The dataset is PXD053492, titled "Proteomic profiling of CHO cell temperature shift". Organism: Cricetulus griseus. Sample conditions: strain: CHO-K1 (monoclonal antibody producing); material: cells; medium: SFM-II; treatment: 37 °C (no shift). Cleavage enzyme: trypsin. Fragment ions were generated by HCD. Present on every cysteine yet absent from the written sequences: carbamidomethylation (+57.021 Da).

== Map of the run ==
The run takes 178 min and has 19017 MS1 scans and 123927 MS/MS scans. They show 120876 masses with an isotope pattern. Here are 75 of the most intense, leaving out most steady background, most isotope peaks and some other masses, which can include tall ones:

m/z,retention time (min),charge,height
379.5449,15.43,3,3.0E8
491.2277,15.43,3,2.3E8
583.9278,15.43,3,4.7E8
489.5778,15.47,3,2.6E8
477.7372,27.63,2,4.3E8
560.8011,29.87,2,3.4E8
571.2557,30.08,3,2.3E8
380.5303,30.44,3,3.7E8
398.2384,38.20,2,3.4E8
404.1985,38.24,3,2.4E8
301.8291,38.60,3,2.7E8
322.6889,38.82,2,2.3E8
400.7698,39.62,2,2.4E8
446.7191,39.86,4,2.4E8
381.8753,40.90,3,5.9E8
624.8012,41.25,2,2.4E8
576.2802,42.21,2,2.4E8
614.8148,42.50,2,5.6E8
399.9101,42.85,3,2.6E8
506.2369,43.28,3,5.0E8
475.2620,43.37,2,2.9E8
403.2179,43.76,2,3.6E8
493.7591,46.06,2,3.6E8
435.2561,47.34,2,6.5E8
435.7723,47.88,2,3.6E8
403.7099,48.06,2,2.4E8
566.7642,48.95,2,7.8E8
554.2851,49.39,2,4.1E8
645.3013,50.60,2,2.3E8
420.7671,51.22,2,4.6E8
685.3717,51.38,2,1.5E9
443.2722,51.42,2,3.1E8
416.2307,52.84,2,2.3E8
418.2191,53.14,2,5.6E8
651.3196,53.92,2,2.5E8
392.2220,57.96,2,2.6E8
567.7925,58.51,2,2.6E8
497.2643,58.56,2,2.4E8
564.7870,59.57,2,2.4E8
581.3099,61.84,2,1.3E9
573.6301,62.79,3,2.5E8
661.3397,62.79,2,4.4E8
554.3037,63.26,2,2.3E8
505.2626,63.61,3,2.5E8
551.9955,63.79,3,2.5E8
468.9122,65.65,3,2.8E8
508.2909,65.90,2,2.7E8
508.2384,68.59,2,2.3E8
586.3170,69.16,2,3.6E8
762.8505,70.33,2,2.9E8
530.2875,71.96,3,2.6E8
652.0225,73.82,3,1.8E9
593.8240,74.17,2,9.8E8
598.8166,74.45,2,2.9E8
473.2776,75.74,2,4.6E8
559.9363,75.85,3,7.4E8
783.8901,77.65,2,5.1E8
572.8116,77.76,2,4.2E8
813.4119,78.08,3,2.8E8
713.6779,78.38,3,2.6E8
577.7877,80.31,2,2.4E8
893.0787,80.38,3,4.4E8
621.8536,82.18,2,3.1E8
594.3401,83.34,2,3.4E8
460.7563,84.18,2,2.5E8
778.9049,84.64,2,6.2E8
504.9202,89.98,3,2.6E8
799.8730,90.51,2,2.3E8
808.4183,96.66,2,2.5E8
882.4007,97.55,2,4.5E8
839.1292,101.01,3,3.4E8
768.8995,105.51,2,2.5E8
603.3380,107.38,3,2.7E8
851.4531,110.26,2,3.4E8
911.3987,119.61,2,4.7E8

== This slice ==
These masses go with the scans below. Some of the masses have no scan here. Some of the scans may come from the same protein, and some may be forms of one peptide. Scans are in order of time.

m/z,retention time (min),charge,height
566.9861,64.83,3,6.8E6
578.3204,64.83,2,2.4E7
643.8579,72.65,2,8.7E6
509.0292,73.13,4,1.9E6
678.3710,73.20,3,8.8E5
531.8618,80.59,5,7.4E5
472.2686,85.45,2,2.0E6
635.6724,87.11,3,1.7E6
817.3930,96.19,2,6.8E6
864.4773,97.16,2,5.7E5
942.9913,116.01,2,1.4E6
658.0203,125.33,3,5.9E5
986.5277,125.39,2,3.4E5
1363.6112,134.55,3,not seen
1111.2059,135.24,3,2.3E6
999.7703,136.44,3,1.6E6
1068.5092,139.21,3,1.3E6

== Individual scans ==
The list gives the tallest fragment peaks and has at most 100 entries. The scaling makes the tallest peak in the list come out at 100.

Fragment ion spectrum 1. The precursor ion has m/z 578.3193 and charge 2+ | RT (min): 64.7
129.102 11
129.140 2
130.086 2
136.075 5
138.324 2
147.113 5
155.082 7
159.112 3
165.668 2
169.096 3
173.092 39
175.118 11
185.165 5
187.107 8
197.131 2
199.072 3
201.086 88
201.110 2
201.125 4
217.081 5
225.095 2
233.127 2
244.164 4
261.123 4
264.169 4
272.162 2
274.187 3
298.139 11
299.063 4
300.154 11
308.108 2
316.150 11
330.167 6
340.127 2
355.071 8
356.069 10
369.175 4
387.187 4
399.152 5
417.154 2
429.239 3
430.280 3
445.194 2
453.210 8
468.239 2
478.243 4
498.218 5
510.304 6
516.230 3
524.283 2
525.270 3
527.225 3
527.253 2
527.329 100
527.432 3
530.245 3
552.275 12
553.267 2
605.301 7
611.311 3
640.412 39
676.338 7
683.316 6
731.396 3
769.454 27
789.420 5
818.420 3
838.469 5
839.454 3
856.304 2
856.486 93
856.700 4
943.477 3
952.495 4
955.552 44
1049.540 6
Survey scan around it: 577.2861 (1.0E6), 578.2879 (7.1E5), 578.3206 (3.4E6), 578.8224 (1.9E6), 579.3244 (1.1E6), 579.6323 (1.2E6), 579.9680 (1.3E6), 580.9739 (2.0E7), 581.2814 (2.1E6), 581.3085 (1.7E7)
Annotation:
m/z 527.329: y_5
m/z 856.486: y_8
m/z 201.086: b_2
m/z 955.552: y_9
m/z 173.092: a_2
m/z 640.412: y_6
m/z 769.454: y_7
m/z 300.154: b_3
m/z 175.118: y_1
m/z 316.150: internal-EVS
m/z 298.139: internal-EVS-H2O
m/z 187.107: internal-VS
m/z 155.082: internal-PG
m/z 330.167: internal-SEL
m/z 510.304: y_5-NH3
m/z 838.469: y_8-H2O
m/z 217.081: internal-SE
m/z 498.218: b_5-H2O
m/z 387.187: b_4
m/z 369.175: b_4-H2O
m/z 264.169: y_5++
m/z 169.096: internal-VS-H2O
m/z 274.187: y_2
m/z 199.072: internal-SE-H2O
m/z 159.112: internal-VS-CO
m/z 516.230: b_5
m/z 839.454: y_8-NH3
m/z 430.280: y_4
m/z 445.194: internal-EVSE
m/z 272.162: a_3
What it could be:
1) AEVSELPGVVR - 99%

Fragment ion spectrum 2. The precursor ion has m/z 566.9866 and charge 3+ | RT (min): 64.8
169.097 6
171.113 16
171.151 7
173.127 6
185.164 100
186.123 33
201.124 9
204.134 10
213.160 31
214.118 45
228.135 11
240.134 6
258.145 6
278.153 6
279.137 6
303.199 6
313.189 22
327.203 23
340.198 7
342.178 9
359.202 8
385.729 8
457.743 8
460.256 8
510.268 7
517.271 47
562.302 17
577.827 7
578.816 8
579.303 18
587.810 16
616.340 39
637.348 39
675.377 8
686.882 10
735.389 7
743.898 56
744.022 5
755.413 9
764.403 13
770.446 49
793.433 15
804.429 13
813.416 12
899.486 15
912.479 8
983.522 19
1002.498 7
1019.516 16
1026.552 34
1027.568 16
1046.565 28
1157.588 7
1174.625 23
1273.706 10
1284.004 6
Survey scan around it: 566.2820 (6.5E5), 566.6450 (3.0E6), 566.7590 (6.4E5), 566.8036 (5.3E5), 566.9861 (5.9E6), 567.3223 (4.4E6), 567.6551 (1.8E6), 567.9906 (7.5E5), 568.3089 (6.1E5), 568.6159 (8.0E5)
Annotation:
m/z 185.164: a_2
m/z 743.898: y_14++
m/z 770.446: y_8
m/z 214.118: internal-VN
m/z 637.348: y_12++
m/z 1026.552: b_9
m/z 186.123: y_2-H2O
m/z 213.160: b_2
m/z 1046.565: y_10
m/z 327.203: b_3
m/z 1174.625: y_11
m/z 313.189: internal-VNV
m/z 579.303: y_11-NH3++
m/z 587.810: y_11++
m/z 793.433: y_15++
m/z 899.486: y_9
m/z 228.135: internal-VQ
m/z 204.134: y_2
m/z 686.882: y_13++
m/z 1273.706: y_12
m/z 912.479: b_8-NH3
m/z 385.729: y_8++
m/z 578.816: y_11-H2O++
m/z 735.389: y_14-NH3++
m/z 340.198: internal-PNK
m/z 1157.588: y_11-NH3
m/z 303.199: y_3
What it could be:
1) IVNVVQFEPNKGAVGK - 99%
Another precursor seems to contribute: AVLMEKPDVVVGTPSR, 3+, precursor 566.65. Ions: b_2 171.113, y_3 359.202, y_5 517.271, y_6 616.340, b_9 983.522

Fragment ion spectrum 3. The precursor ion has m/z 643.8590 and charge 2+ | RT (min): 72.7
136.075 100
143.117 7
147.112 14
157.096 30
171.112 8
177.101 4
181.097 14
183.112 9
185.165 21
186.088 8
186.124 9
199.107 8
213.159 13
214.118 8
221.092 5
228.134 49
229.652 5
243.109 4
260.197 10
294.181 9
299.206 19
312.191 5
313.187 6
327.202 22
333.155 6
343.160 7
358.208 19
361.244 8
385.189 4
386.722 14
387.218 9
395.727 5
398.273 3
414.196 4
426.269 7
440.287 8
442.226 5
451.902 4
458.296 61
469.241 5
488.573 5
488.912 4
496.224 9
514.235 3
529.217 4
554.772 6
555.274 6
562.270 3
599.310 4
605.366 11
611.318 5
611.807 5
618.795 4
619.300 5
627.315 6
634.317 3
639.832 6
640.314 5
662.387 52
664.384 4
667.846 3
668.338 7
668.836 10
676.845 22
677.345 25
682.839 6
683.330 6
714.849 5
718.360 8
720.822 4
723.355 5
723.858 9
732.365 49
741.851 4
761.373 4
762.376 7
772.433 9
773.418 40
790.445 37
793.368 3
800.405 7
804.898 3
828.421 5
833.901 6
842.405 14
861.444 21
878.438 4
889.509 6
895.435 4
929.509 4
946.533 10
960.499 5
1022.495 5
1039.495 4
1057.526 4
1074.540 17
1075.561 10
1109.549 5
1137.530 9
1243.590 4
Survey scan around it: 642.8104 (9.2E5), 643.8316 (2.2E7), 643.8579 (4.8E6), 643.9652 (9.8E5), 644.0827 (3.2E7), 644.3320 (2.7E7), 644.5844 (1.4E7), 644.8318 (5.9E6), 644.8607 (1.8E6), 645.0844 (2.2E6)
Relative to scan 2, the neutral mass is about 412.23 Da lighter. Recurring here: scan 2's b_2 and b_3. Moved by the same mass: scan 2's y_8 to 358.208 (y_3 here), y_10 to 634.317 (y_5 here), y_11 to 762.376 (y_6 here).
Annotation:
m/z 327.202: b_3
m/z 185.165: a_2
m/z 861.444: y_7
m/z 358.208: y_3
m/z 299.206: a_3
m/z 147.112: y_1
m/z 213.159: b_2
m/z 426.269: b_4
m/z 762.376: y_6
m/z 469.241: y_4-H2O
m/z 1057.526: y_9-NH3
m/z 929.509: b_8
m/z 398.273: a_4
m/z 634.317: y_5
What it could be:
1) IVNVVQFEPNK - 99%
Another precursor seems to contribute: VGAVDADKHQSLGGQYGVQGFPTIK, 4+, precursor 643.83. Ions: b_2 157.096, b_3 228.134, y_2 260.197, y_3 361.244, b_5 442.226, y_4 458.296, y_5 605.366, y_6 662.387, y_7 790.445, y_8 889.509, y_9 946.533

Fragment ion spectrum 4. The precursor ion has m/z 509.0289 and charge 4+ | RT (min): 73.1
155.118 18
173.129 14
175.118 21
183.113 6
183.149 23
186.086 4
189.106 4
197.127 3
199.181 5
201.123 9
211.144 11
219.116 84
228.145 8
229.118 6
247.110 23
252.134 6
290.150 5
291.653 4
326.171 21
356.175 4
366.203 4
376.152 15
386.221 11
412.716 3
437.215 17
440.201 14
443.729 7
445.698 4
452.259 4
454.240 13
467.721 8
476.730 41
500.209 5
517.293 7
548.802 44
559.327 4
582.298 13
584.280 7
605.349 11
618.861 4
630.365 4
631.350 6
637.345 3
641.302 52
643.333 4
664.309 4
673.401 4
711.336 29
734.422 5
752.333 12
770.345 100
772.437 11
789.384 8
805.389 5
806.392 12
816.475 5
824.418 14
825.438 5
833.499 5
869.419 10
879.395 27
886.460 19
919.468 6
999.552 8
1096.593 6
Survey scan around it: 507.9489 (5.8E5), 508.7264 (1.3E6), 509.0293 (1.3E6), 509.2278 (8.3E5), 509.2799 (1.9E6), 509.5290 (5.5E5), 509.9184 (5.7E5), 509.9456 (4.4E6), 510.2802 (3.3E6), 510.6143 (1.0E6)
Annotation:
m/z 548.802: y_9++
m/z 711.336: b_6
m/z 326.171: internal-PLD
m/z 886.460: y_7
m/z 437.215: b_4-NH3
m/z 824.418: b_7
m/z 582.298: b_5
m/z 454.240: b_4
m/z 605.349: y_10++
m/z 386.221: y_6++
m/z 228.145: b_2
m/z 999.552: y_8
m/z 443.729: y_7++
m/z 1096.593: y_9
m/z 291.653: b_5++
m/z 366.203: y_9+++
m/z 356.175: b_6++
m/z 412.716: b_7++
What it could be:
1) RAPEQELLPLDPEEIRK - 99%
Another precursor seems to contribute: M[Oxidation]VEGFFDR, 2+, precursor 508.73. Ions: y_1 175.118, b_2 247.110, b_3 376.152, y_4 584.280, y_5 641.302, y_6 770.345, y_7 869.419

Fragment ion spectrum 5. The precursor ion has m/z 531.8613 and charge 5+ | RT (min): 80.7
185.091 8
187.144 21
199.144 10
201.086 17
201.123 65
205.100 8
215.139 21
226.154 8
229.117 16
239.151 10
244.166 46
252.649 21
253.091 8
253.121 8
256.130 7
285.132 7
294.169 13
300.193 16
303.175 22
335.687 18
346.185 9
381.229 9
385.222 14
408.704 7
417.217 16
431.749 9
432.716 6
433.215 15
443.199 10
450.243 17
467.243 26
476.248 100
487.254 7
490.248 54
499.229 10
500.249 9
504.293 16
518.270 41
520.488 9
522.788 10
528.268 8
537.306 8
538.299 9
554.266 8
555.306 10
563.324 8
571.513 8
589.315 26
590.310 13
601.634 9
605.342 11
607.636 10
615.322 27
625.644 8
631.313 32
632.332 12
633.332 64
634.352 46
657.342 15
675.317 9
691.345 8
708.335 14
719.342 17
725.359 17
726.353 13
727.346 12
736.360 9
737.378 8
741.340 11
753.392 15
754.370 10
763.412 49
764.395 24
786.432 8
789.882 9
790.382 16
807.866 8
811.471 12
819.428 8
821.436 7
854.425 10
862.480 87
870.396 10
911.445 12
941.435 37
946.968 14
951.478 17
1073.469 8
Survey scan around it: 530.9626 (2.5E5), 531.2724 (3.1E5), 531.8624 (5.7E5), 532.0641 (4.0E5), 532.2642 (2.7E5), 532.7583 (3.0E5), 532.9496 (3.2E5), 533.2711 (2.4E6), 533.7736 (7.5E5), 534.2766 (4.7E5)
Annotation:
m/z 476.248: y_8++
m/z 633.332: b_5
m/z 244.166: y_2
m/z 631.313: y_16+++
m/z 615.322: b_5-H2O
m/z 467.243: y_8-H2O++
m/z 951.478: y_8
m/z 725.359: y_12++
m/z 790.382: y_13++ M+1
m/z 753.392: y_6
m/z 385.222: b_3
m/z 708.335: internal-PTEKDH
m/z 605.342: a_5
m/z 854.425: y_7
m/z 239.151: b_2-NH3
m/z 607.636: y_15+++
m/z 499.229: internal-HFVD
m/z 736.360: y_6-NH3
m/z 381.229: y_3
m/z 789.882: y_13++
m/z 226.154: y_2-H2O
m/z 528.268: prec-H2O^5
What it could be:
1) VREFTMAEIEHFVDPTEKDHPK - 99%

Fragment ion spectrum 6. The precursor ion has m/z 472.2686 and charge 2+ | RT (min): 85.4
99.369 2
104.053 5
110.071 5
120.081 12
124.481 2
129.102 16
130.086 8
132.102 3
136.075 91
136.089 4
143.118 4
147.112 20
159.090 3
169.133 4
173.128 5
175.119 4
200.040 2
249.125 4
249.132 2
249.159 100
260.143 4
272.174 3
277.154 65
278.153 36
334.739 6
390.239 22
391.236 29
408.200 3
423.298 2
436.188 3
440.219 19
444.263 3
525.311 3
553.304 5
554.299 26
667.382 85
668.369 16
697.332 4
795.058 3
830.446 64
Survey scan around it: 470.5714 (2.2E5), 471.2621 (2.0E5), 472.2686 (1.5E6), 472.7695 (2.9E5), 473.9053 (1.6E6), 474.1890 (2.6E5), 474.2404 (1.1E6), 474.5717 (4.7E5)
Annotation:
m/z 249.159: a_2
m/z 136.075: Imm-Y
m/z 667.382: y_5
m/z 277.154: b_2
m/z 830.446: y_6
m/z 278.153: y_2
m/z 391.236: y_3
m/z 554.299: y_4
m/z 390.239: b_3
m/z 147.112: y_1
m/z 440.219: internal-YLY
m/z 129.102: y_1-H2O
m/z 130.086: y_1-NH3
m/z 553.304: b_4
m/z 104.053: Imm-M
m/z 260.143: y_2-H2O
What it could be:
1) IYLYLMK - 99%

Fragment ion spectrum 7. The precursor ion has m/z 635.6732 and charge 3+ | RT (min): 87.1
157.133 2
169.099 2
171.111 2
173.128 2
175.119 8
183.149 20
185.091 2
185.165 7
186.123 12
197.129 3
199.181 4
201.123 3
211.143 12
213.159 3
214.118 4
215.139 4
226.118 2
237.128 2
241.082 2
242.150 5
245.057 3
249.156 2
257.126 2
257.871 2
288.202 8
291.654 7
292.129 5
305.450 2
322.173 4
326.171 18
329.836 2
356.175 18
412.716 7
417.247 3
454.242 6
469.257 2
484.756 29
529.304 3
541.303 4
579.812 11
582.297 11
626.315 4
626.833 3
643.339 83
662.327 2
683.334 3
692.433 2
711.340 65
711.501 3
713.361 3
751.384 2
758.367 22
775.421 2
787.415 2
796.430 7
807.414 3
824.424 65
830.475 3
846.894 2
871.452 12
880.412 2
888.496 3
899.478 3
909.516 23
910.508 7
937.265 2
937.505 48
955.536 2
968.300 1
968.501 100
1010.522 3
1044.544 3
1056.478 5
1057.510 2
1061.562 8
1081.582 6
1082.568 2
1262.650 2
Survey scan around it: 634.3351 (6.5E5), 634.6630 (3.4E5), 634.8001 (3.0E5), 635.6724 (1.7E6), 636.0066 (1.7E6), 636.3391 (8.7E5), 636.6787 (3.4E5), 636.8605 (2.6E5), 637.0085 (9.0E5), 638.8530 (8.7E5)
Relative to scan 4, the neutral mass is about 128.09 Da lighter. The peaks in common include scan 4's b_4, b_5, b_5++, b_6, b_6++, b_7 and b_7++. Shifted by that mass, divided by the ion's charge: scan 4's y_6++ to 322.173 (y_5++ here), y_7 to 758.367 (y_6 here), y_8 to 871.452 (y_7 here), y_9 to 968.501 (y_8 here), y_9++ to 484.756 (y_8++ here).
Annotation:
m/z 968.501: y_8
m/z 643.339: y_5
m/z 711.340: b_6
m/z 824.424: b_7
m/z 937.505: b_8
m/z 484.756: y_8++
m/z 909.516: a_8
m/z 758.367: y_6
m/z 183.149: internal-LP-CO
m/z 326.171: internal-PLD
m/z 356.175: b_6++
m/z 871.452: y_7
m/z 211.143: internal-LP
m/z 582.297: b_5
m/z 175.119: y_1
m/z 288.202: y_2
m/z 412.716: b_7++
m/z 291.654: b_5++
m/z 796.430: a_7
m/z 454.242: b_4
m/z 1081.582: y_9
m/z 541.303: y_9++
m/z 322.173: y_5++
m/z 626.315: y_5-NH3
m/z 417.247: y_3
m/z 169.099: internal-AP
m/z 469.257: b_8++
What it could be:
1) RAPEQELLPLDPEEIR - 99%

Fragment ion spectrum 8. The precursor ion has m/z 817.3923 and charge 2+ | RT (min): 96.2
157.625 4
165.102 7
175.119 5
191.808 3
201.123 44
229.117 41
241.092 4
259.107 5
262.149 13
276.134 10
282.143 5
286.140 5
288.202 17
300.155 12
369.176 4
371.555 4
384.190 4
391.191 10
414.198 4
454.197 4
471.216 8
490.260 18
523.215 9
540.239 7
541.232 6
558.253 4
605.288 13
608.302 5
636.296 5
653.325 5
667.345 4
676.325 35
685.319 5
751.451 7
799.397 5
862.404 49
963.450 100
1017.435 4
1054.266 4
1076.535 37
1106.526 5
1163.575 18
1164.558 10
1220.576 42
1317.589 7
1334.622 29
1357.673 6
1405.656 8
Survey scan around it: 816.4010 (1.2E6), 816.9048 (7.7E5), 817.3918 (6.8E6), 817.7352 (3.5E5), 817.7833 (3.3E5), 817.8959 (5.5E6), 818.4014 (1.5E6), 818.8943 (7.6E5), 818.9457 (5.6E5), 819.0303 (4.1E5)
Annotation:
m/z 963.450: y_8
m/z 862.404: y_7
m/z 201.123: a_2
m/z 1220.576: y_11
m/z 229.117: b_2
m/z 1076.535: y_9
m/z 676.325: y_6
m/z 1334.622: y_12
m/z 490.260: y_4
m/z 1163.575: y_10
m/z 605.288: y_5
m/z 262.149: y_2
m/z 300.155: b_3
m/z 391.191: y_3
m/z 471.216: b_5
m/z 1405.656: y_13
m/z 1317.589: y_12-NH3
m/z 540.239: b_6-H2O
m/z 541.232: b_6-NH3
m/z 653.325: b_7-H2O
m/z 175.119: y_1
m/z 282.143: b_3-H2O
m/z 286.140: internal-ADV
m/z 414.198: b_4
m/z 558.253: b_6
m/z 454.197: b_5-NH3
What it could be:
1) DLANGSITWADVESR - 99%

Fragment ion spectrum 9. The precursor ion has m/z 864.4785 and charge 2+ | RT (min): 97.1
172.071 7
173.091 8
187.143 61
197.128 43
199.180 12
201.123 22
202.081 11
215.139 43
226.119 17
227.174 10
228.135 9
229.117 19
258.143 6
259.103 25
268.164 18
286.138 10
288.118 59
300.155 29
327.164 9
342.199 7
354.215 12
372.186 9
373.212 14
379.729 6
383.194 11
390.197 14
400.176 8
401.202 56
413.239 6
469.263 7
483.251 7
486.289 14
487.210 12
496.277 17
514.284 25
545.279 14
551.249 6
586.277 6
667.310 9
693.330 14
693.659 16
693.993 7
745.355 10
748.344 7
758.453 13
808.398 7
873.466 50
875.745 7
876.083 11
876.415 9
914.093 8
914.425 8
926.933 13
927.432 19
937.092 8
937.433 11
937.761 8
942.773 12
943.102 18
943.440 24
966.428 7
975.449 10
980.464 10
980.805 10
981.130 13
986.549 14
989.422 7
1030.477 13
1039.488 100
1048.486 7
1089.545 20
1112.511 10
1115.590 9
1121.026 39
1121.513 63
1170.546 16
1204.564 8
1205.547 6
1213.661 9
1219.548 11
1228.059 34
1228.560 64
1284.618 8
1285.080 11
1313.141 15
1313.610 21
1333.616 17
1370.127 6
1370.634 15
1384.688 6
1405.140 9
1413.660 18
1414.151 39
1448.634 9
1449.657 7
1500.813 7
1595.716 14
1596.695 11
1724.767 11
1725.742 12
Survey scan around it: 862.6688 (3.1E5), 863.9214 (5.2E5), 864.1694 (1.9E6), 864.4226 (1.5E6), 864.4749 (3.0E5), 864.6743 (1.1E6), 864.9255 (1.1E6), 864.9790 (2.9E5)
Annotation: nothing assigned
What it could be: unidentified
A peptide near this m/z would explain some peaks: ITADLLSNGIDVYPQKEFDEDSEDRLVNEK, 4+, precursor 863.92. Ions: b_2 215.139, y_3 390.197, b_4 401.202, b_5 514.284, y_6 758.453, y_11 1333.616, y_13 1595.716, y_14 1724.767

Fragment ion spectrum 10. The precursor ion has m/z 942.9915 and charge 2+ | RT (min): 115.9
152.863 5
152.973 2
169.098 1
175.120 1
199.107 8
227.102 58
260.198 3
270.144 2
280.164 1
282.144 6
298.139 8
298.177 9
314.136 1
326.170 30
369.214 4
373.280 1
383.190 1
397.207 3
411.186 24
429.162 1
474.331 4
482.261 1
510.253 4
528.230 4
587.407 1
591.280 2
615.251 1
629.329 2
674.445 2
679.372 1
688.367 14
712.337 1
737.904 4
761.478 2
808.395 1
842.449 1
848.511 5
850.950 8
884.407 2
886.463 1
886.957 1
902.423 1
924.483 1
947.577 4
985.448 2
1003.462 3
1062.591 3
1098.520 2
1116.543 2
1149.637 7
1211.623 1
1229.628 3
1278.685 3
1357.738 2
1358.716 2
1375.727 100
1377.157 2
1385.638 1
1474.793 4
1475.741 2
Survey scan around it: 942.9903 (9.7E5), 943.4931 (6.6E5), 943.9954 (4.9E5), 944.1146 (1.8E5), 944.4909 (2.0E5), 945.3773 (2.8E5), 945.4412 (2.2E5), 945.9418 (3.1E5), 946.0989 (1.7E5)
Annotation:
m/z 1375.727: y_13
m/z 227.102: internal-PE
m/z 326.170: internal-PEV
m/z 411.186: b_4
m/z 688.367: y_13++
m/z 298.139: internal-APE
m/z 199.107: internal-PE-CO
m/z 850.950: y_16++
m/z 1149.637: y_11
m/z 282.144: b_3
m/z 848.511: y_8
m/z 510.253: b_5
m/z 1474.793: y_14
m/z 737.904: y_14++
m/z 947.577: y_9
m/z 528.230: internal-PESDV
m/z 474.331: y_4
m/z 397.207: internal-APEV
m/z 1278.685: y_12
m/z 1062.591: y_10
m/z 260.198: y_2
m/z 1357.738: y_13-H2O
m/z 674.445: y_6
m/z 761.478: y_7
m/z 1358.716: y_13-NH3
m/z 383.190: a_4
m/z 429.162: internal-PESD
m/z 314.136: internal-PES
m/z 886.957: y_17++ M+1
m/z 169.098: internal-AP
m/z 482.261: a_5
m/z 587.407: y_5
m/z 842.449: y_16-NH3++
m/z 679.372: y_13-H2O++
m/z 373.280: y_3
m/z 886.463: y_17++
What it could be:
1) [Acetyl]-AAPEVPESDVSSSITLLK - 99%

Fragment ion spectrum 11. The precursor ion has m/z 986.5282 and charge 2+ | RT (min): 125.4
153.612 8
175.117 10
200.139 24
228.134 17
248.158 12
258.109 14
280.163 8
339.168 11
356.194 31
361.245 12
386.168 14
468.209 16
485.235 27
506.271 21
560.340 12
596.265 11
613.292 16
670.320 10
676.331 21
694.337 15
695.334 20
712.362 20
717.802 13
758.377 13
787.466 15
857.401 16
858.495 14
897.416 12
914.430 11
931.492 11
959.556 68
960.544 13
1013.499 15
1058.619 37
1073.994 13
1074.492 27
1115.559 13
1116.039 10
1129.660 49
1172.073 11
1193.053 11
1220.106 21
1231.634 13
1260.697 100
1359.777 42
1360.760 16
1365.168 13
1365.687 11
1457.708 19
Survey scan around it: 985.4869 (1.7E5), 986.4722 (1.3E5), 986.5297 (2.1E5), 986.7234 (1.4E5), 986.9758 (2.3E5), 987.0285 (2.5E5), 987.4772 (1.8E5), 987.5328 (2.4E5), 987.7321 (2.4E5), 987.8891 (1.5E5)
Annotation:
m/z 1260.697: y_12
m/z 959.556: y_9
m/z 1129.660: y_11
m/z 1359.777: y_13
m/z 1058.619: y_10
m/z 356.194: b_3
m/z 485.235: b_4
m/z 200.139: a_2
m/z 695.334: b_6-NH3
m/z 712.362: b_6
m/z 228.134: b_2
m/z 613.292: b_5
m/z 468.209: b_4-NH3
m/z 787.466: y_7
m/z 1013.499: b_9
m/z 858.495: y_8
m/z 386.168: internal-QEQ
m/z 258.109: internal-QE
m/z 897.416: b_8-NH3
m/z 248.158: y_2
m/z 560.340: y_5
m/z 361.245: y_3
m/z 596.265: b_5-NH3
m/z 914.430: b_8
m/z 339.168: b_3-NH3
What it could be:
1) NLQEQVMAVTAQVQALTK - 99%

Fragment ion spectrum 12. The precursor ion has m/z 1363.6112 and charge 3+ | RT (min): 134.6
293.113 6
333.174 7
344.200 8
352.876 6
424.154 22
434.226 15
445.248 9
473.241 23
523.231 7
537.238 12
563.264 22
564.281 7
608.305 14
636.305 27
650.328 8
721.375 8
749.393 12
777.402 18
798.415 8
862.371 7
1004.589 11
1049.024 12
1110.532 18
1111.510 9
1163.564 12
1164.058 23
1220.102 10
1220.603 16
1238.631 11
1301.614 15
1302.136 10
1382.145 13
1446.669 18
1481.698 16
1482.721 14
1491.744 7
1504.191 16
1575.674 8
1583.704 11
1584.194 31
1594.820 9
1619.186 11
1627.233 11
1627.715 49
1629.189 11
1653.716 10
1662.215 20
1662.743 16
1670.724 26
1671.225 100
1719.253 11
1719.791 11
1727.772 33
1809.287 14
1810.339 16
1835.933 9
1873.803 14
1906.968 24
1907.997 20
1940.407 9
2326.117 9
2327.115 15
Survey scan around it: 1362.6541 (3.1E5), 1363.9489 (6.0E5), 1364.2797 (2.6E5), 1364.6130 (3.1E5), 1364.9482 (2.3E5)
Annotation:
m/z 1584.194: y_26++ M+1
m/z 636.305: b_5
m/z 1670.724: y_28++
m/z 1164.058: y_20++ M+1
m/z 473.241: b_4
m/z 424.154: internal-MEY
m/z 563.264: y_5
m/z 1662.215: y_28-NH3++
m/z 777.402: y_7
m/z 1110.532: y_10
m/z 1220.603: y_11-H2O
m/z 1481.698: y_13
m/z 434.226: y_4
m/z 1301.614: y_22++
m/z 2327.115: y_20 M+1
m/z 1163.564: y_20++
m/z 749.393: b_6
m/z 537.238: internal-MEYL
m/z 1627.233: y_27++
m/z 1238.631: y_11
m/z 1583.704: y_26++
m/z 1220.102: y_21++
m/z 1835.933: y_16
m/z 2326.117: y_20
m/z 1594.820: y_14
m/z 445.248: a_4
m/z 344.200: b_3
m/z 333.174: y_3
What it could be:
1) LVMEYLSSCDECYITEMEQLLNEKGEFTIETEGK - 99%

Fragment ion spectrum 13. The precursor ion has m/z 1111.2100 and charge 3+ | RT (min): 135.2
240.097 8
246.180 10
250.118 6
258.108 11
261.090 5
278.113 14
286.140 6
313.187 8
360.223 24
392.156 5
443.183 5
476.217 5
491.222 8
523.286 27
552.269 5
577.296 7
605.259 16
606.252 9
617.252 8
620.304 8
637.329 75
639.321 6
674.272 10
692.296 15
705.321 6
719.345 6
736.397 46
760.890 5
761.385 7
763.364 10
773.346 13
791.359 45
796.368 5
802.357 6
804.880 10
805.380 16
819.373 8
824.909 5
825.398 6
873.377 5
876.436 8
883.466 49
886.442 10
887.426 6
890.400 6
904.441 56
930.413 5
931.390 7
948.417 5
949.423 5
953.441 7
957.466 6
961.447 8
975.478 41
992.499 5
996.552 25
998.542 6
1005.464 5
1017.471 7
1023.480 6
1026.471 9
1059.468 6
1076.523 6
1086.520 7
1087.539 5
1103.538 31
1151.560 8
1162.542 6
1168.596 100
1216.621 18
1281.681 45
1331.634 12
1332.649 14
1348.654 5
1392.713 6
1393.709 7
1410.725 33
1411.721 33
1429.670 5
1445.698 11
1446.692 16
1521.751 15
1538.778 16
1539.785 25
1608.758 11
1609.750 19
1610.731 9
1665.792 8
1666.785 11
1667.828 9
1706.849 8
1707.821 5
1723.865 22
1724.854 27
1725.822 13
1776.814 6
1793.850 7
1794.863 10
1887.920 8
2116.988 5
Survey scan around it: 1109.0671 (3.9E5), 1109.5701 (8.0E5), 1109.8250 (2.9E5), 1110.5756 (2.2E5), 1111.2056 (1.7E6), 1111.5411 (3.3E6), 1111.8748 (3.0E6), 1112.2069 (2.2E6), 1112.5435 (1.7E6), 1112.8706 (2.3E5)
Annotation:
m/z 1168.596: y_10
m/z 637.329: y_5
m/z 904.441: b_8
m/z 883.466: y_7
m/z 736.397: y_6
m/z 791.359: b_7
m/z 1281.681: y_11
m/z 975.478: b_9
m/z 1411.721: y_12 M+1
m/z 1410.725: y_12
m/z 1103.538: b_10
m/z 1724.854: y_15 M+1
m/z 523.286: y_4
m/z 996.552: y_8
m/z 1539.785: y_13 M+1
m/z 360.223: y_3
m/z 1723.865: y_15
m/z 1609.750: b_14 M+1
m/z 1216.621: b_11
m/z 605.259: b_5
m/z 805.380: b_14++ M+1
m/z 1538.778: y_13
m/z 1446.692: b_13 M+1
m/z 1521.751: y_13-NH3
m/z 692.296: b_6
m/z 278.113: internal-NY
m/z 1332.649: b_12 M+1
m/z 773.346: b_7-H2O
m/z 1331.634: b_12
m/z 1608.758: b_14
m/z 1666.785: b_15 M+1
m/z 1445.698: b_13
m/z 258.108: internal-QE
m/z 804.880: b_14++
m/z 763.364: a_7
m/z 886.442: b_8-H2O
m/z 246.180: y_2
m/z 674.272: b_6-H2O
m/z 1794.863: b_16 M+1
m/z 620.304: y_5-NH3
m/z 1151.560: y_10-NH3
m/z 313.187: internal-LAQ
m/z 1665.792: b_15
m/z 1706.849: y_15-NH3
m/z 491.222: internal-VNYN
m/z 240.097: internal-QE-H2O
m/z 961.447: b_17++
m/z 761.385: y_13-NH3++
m/z 1793.850: b_16
m/z 1086.520: b_10-NH3
m/z 1393.709: y_12-NH3
m/z 1392.713: y_12-H2O
m/z 887.426: b_8-NH3
m/z 250.118: internal-NY-CO
m/z 957.466: b_9-H2O
m/z 1776.814: b_16-NH3
m/z 286.140: internal-LGD
m/z 760.890: y_13-H2O++
m/z 476.217: b_4
m/z 392.156: internal-NYN
m/z 796.368: b_14-NH3++
m/z 552.269: b_10++
m/z 261.090: internal-EM
m/z 824.909: y_14-H2O++
What it could be:
1) KSEMESVLAQLDNYGQQELGDLFVNYNVK - 99%

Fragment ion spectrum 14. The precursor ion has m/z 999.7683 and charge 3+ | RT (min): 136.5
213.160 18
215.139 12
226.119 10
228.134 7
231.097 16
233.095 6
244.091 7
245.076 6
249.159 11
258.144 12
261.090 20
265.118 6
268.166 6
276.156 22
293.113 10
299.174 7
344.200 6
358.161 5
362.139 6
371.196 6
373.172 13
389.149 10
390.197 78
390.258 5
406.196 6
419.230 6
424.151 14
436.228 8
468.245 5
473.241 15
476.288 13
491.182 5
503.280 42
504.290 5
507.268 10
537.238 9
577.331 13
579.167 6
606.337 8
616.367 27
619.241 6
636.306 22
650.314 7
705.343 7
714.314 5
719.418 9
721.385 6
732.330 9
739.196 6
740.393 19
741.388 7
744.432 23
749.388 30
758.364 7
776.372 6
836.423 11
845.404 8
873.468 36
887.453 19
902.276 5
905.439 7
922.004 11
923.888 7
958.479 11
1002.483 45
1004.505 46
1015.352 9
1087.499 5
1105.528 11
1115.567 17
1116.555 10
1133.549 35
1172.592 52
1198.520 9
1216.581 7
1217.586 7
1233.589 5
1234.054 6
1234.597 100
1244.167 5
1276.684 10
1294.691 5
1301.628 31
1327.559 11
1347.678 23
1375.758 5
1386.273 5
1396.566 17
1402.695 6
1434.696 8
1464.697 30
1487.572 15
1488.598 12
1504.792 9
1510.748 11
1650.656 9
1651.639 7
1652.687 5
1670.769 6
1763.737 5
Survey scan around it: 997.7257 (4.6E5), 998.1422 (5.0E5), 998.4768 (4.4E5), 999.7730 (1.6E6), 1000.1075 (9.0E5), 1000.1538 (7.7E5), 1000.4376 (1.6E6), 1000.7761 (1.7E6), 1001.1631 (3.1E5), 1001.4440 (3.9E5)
Relative to scan 12, the neutral mass is about 1091.53 Da lighter. Recurring here: that scan's b_3, b_4, b_5 and b_6. Shifted by that mass: scan 12's y_14 to 503.280 (y_4 here), y_20 to 1234.597 (y_10 here).
Annotation:
m/z 1234.597: y_10
m/z 390.197: y_3
m/z 1004.505: y_8
m/z 503.280: y_4
m/z 873.468: y_7
m/z 1133.549: y_9
m/z 749.388: b_6
m/z 616.367: y_5
m/z 744.432: y_6
m/z 1347.678: y_11
m/z 276.156: y_2
m/z 636.306: b_5
m/z 261.090: internal-ME
m/z 213.160: b_2
m/z 231.097: internal-TE
m/z 1487.572: b_12
m/z 473.241: b_4
m/z 424.151: internal-MEY
m/z 373.172: y_3-NH3
m/z 258.144: y_2-H2O
m/z 836.423: b_7
m/z 1327.559: b_11
m/z 1510.748: y_12
m/z 293.113: internal-EY
m/z 389.149: internal-MEQ
m/z 537.238: internal-MEYL
m/z 1198.520: b_10
m/z 1650.656: b_13
m/z 244.091: internal-NE
m/z 228.134: internal-LN
m/z 1217.586: y_10-NH3
m/z 905.439: b_8-H2O
m/z 1216.581: y_10-H2O
m/z 362.139: internal-TEM
m/z 344.200: b_3
m/z 1670.769: y_13
m/z 265.118: internal-EY-CO
m/z 245.076: internal-DE
m/z 233.095: internal-ME-CO
m/z 406.196: internal-EYL
m/z 491.182: internal-TEME
m/z 1763.737: b_14
What it could be:
1) LVMEYLSSCDECYITEMEQLLNEK - 90%
Another precursor seems to contribute: TLSSSTQASIEIDSLYEGIDFYTSITR, 3+, precursor 999.81. Ions: b_2 215.139, y_5 577.331, b_7 705.343, y_6 740.393, y_8 1002.483, y_9 1115.567, y_10 1172.592, y_11 1301.628, y_12 1464.697

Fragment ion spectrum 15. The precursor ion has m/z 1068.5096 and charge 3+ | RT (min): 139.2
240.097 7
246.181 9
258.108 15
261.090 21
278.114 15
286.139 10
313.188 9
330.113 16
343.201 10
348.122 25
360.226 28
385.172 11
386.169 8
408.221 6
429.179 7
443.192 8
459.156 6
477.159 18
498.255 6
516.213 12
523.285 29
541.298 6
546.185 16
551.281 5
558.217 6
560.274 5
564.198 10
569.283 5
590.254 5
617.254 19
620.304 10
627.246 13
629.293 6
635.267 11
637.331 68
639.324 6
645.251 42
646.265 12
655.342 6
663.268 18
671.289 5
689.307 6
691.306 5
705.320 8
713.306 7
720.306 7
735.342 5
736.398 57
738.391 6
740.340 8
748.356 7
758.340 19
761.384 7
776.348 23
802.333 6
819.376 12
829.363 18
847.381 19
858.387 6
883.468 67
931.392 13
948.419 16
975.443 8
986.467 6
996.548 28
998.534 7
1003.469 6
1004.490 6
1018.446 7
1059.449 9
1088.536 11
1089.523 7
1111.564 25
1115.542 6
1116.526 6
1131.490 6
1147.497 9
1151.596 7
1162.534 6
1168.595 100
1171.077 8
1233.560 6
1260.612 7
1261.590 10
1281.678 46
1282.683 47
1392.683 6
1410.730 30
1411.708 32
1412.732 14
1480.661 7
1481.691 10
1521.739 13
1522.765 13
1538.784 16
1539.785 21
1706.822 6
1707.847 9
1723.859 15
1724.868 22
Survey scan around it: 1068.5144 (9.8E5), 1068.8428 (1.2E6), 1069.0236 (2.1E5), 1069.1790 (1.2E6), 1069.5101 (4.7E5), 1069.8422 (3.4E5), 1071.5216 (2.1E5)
Against scan 13, the neutral mass is about 128.10 Da lighter. Shared peaks include that scan's y_6, y_7, y_8, y_10, y_11, y_12, y_13 and y_15. Moved by the same mass: that scan's b_4 to 348.122 (b_3 here), b_5 to 477.159 (b_4 here), b_6 to 564.198 (b_5 here), b_7 to 663.268 (b_6 here), b_8 to 776.348 (b_7 here).
Annotation:
m/z 1168.595: y_10
m/z 637.331: y_5
m/z 883.468: y_7
m/z 736.398: y_6
m/z 1282.683: y_11 M+1
m/z 1281.678: y_11
m/z 645.251: b_6-H2O
m/z 1410.730: y_12
m/z 523.285: y_4
m/z 360.226: y_3
m/z 996.548: y_8
m/z 348.122: b_3
m/z 1111.564: y_9
m/z 776.348: b_7
m/z 1724.868: y_15 M+1
m/z 1539.785: y_13 M+1
m/z 261.090: internal-EM
m/z 847.381: b_8
m/z 758.340: b_7-H2O
m/z 477.159: b_4
m/z 829.363: b_8-H2O
m/z 663.268: b_6
m/z 330.113: b_3-H2O
m/z 1538.784: y_13
m/z 546.185: b_5-H2O
m/z 258.108: internal-QE
m/z 1723.859: y_15
m/z 278.114: internal-NY
m/z 1521.739: y_13-NH3
m/z 1088.536: b_10
m/z 635.267: a_6
m/z 620.304: y_5-NH3
m/z 564.198: b_5
m/z 286.139: internal-LGD
m/z 343.201: y_3-NH3
m/z 246.181: y_2
m/z 313.188: internal-LAQ
m/z 975.443: b_9
m/z 386.169: internal-QQE
m/z 240.097: internal-QE-H2O
m/z 1480.661: b_13
m/z 761.384: y_13-NH3++
m/z 748.356: a_7
m/z 1706.822: y_15-NH3
m/z 459.156: b_4-H2O
What it could be:
1) SEMESVLAQLDNYGQQELGDLFVNYNVK - 99%

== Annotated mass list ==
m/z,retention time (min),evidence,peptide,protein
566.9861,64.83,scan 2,IVNVVQFEPNKGAVGK,Gars1
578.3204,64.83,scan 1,AEVSELPGVVR,Gars1
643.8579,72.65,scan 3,IVNVVQFEPNK,Gars1
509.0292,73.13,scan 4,RAPEQELLPLDPEEIRK,Ribonucleoprotein PTB-binding 1 (G3H6D0)
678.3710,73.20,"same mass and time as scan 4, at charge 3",RAPEQELLPLDPEEIRK,Ribonucleoprotein PTB-binding 1 (G3H6D0)
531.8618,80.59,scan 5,VREFTMAEIEHFVDPTEKDHPK,Gars1
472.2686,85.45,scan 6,IYLYLMK,Gars1
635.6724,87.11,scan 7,RAPEQELLPLDPEEIR,Ribonucleoprotein PTB-binding 1 (G3H6D0)
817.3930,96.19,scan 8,DLANGSITWADVESR,Gars1
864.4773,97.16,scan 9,unknown,-
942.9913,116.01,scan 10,[Acetyl]-AAPEVPESDVSSSITLLK,Ngdn
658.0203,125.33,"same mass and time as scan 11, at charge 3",NLQEQVMAVTAQVQALTK,Ngdn
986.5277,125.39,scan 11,NLQEQVMAVTAQVQALTK,Ngdn
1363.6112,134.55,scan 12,LVMEYLSSCDECYITEMEQLLNEKGEFTIETEGK,Gars1
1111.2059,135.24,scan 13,KSEMESVLAQLDNYGQQELGDLFVNYNVK,Gars1
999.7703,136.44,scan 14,LVMEYLSSCDECYITEMEQLLNEK,Gars1
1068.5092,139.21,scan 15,SEMESVLAQLDNYGQQELGDLFVNYNVK,Gars1

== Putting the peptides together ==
- Scans 1, 2, 3, 5, 6, 8, 12, 13, 14 and 15: 10 peptides of Glycine--tRNA ligase (Gars1, A0A9J7JZ26). These scans cover residues 232-260, 339-360, 409-415, 487-502, 510-543 and 693-718 of its 735 residues.
- Scans 4 and 7: 2 peptides of Ribonucleoprotein PTB-binding 1 (I79_005885, G3H6D0). These scans cover residues 30-46 of its 765 residues.
- Scans 10 and 11: 2 peptides of Neuroguidin (Ngdn, G3HDG3). These scans cover residues 2-37 of its 315 residues.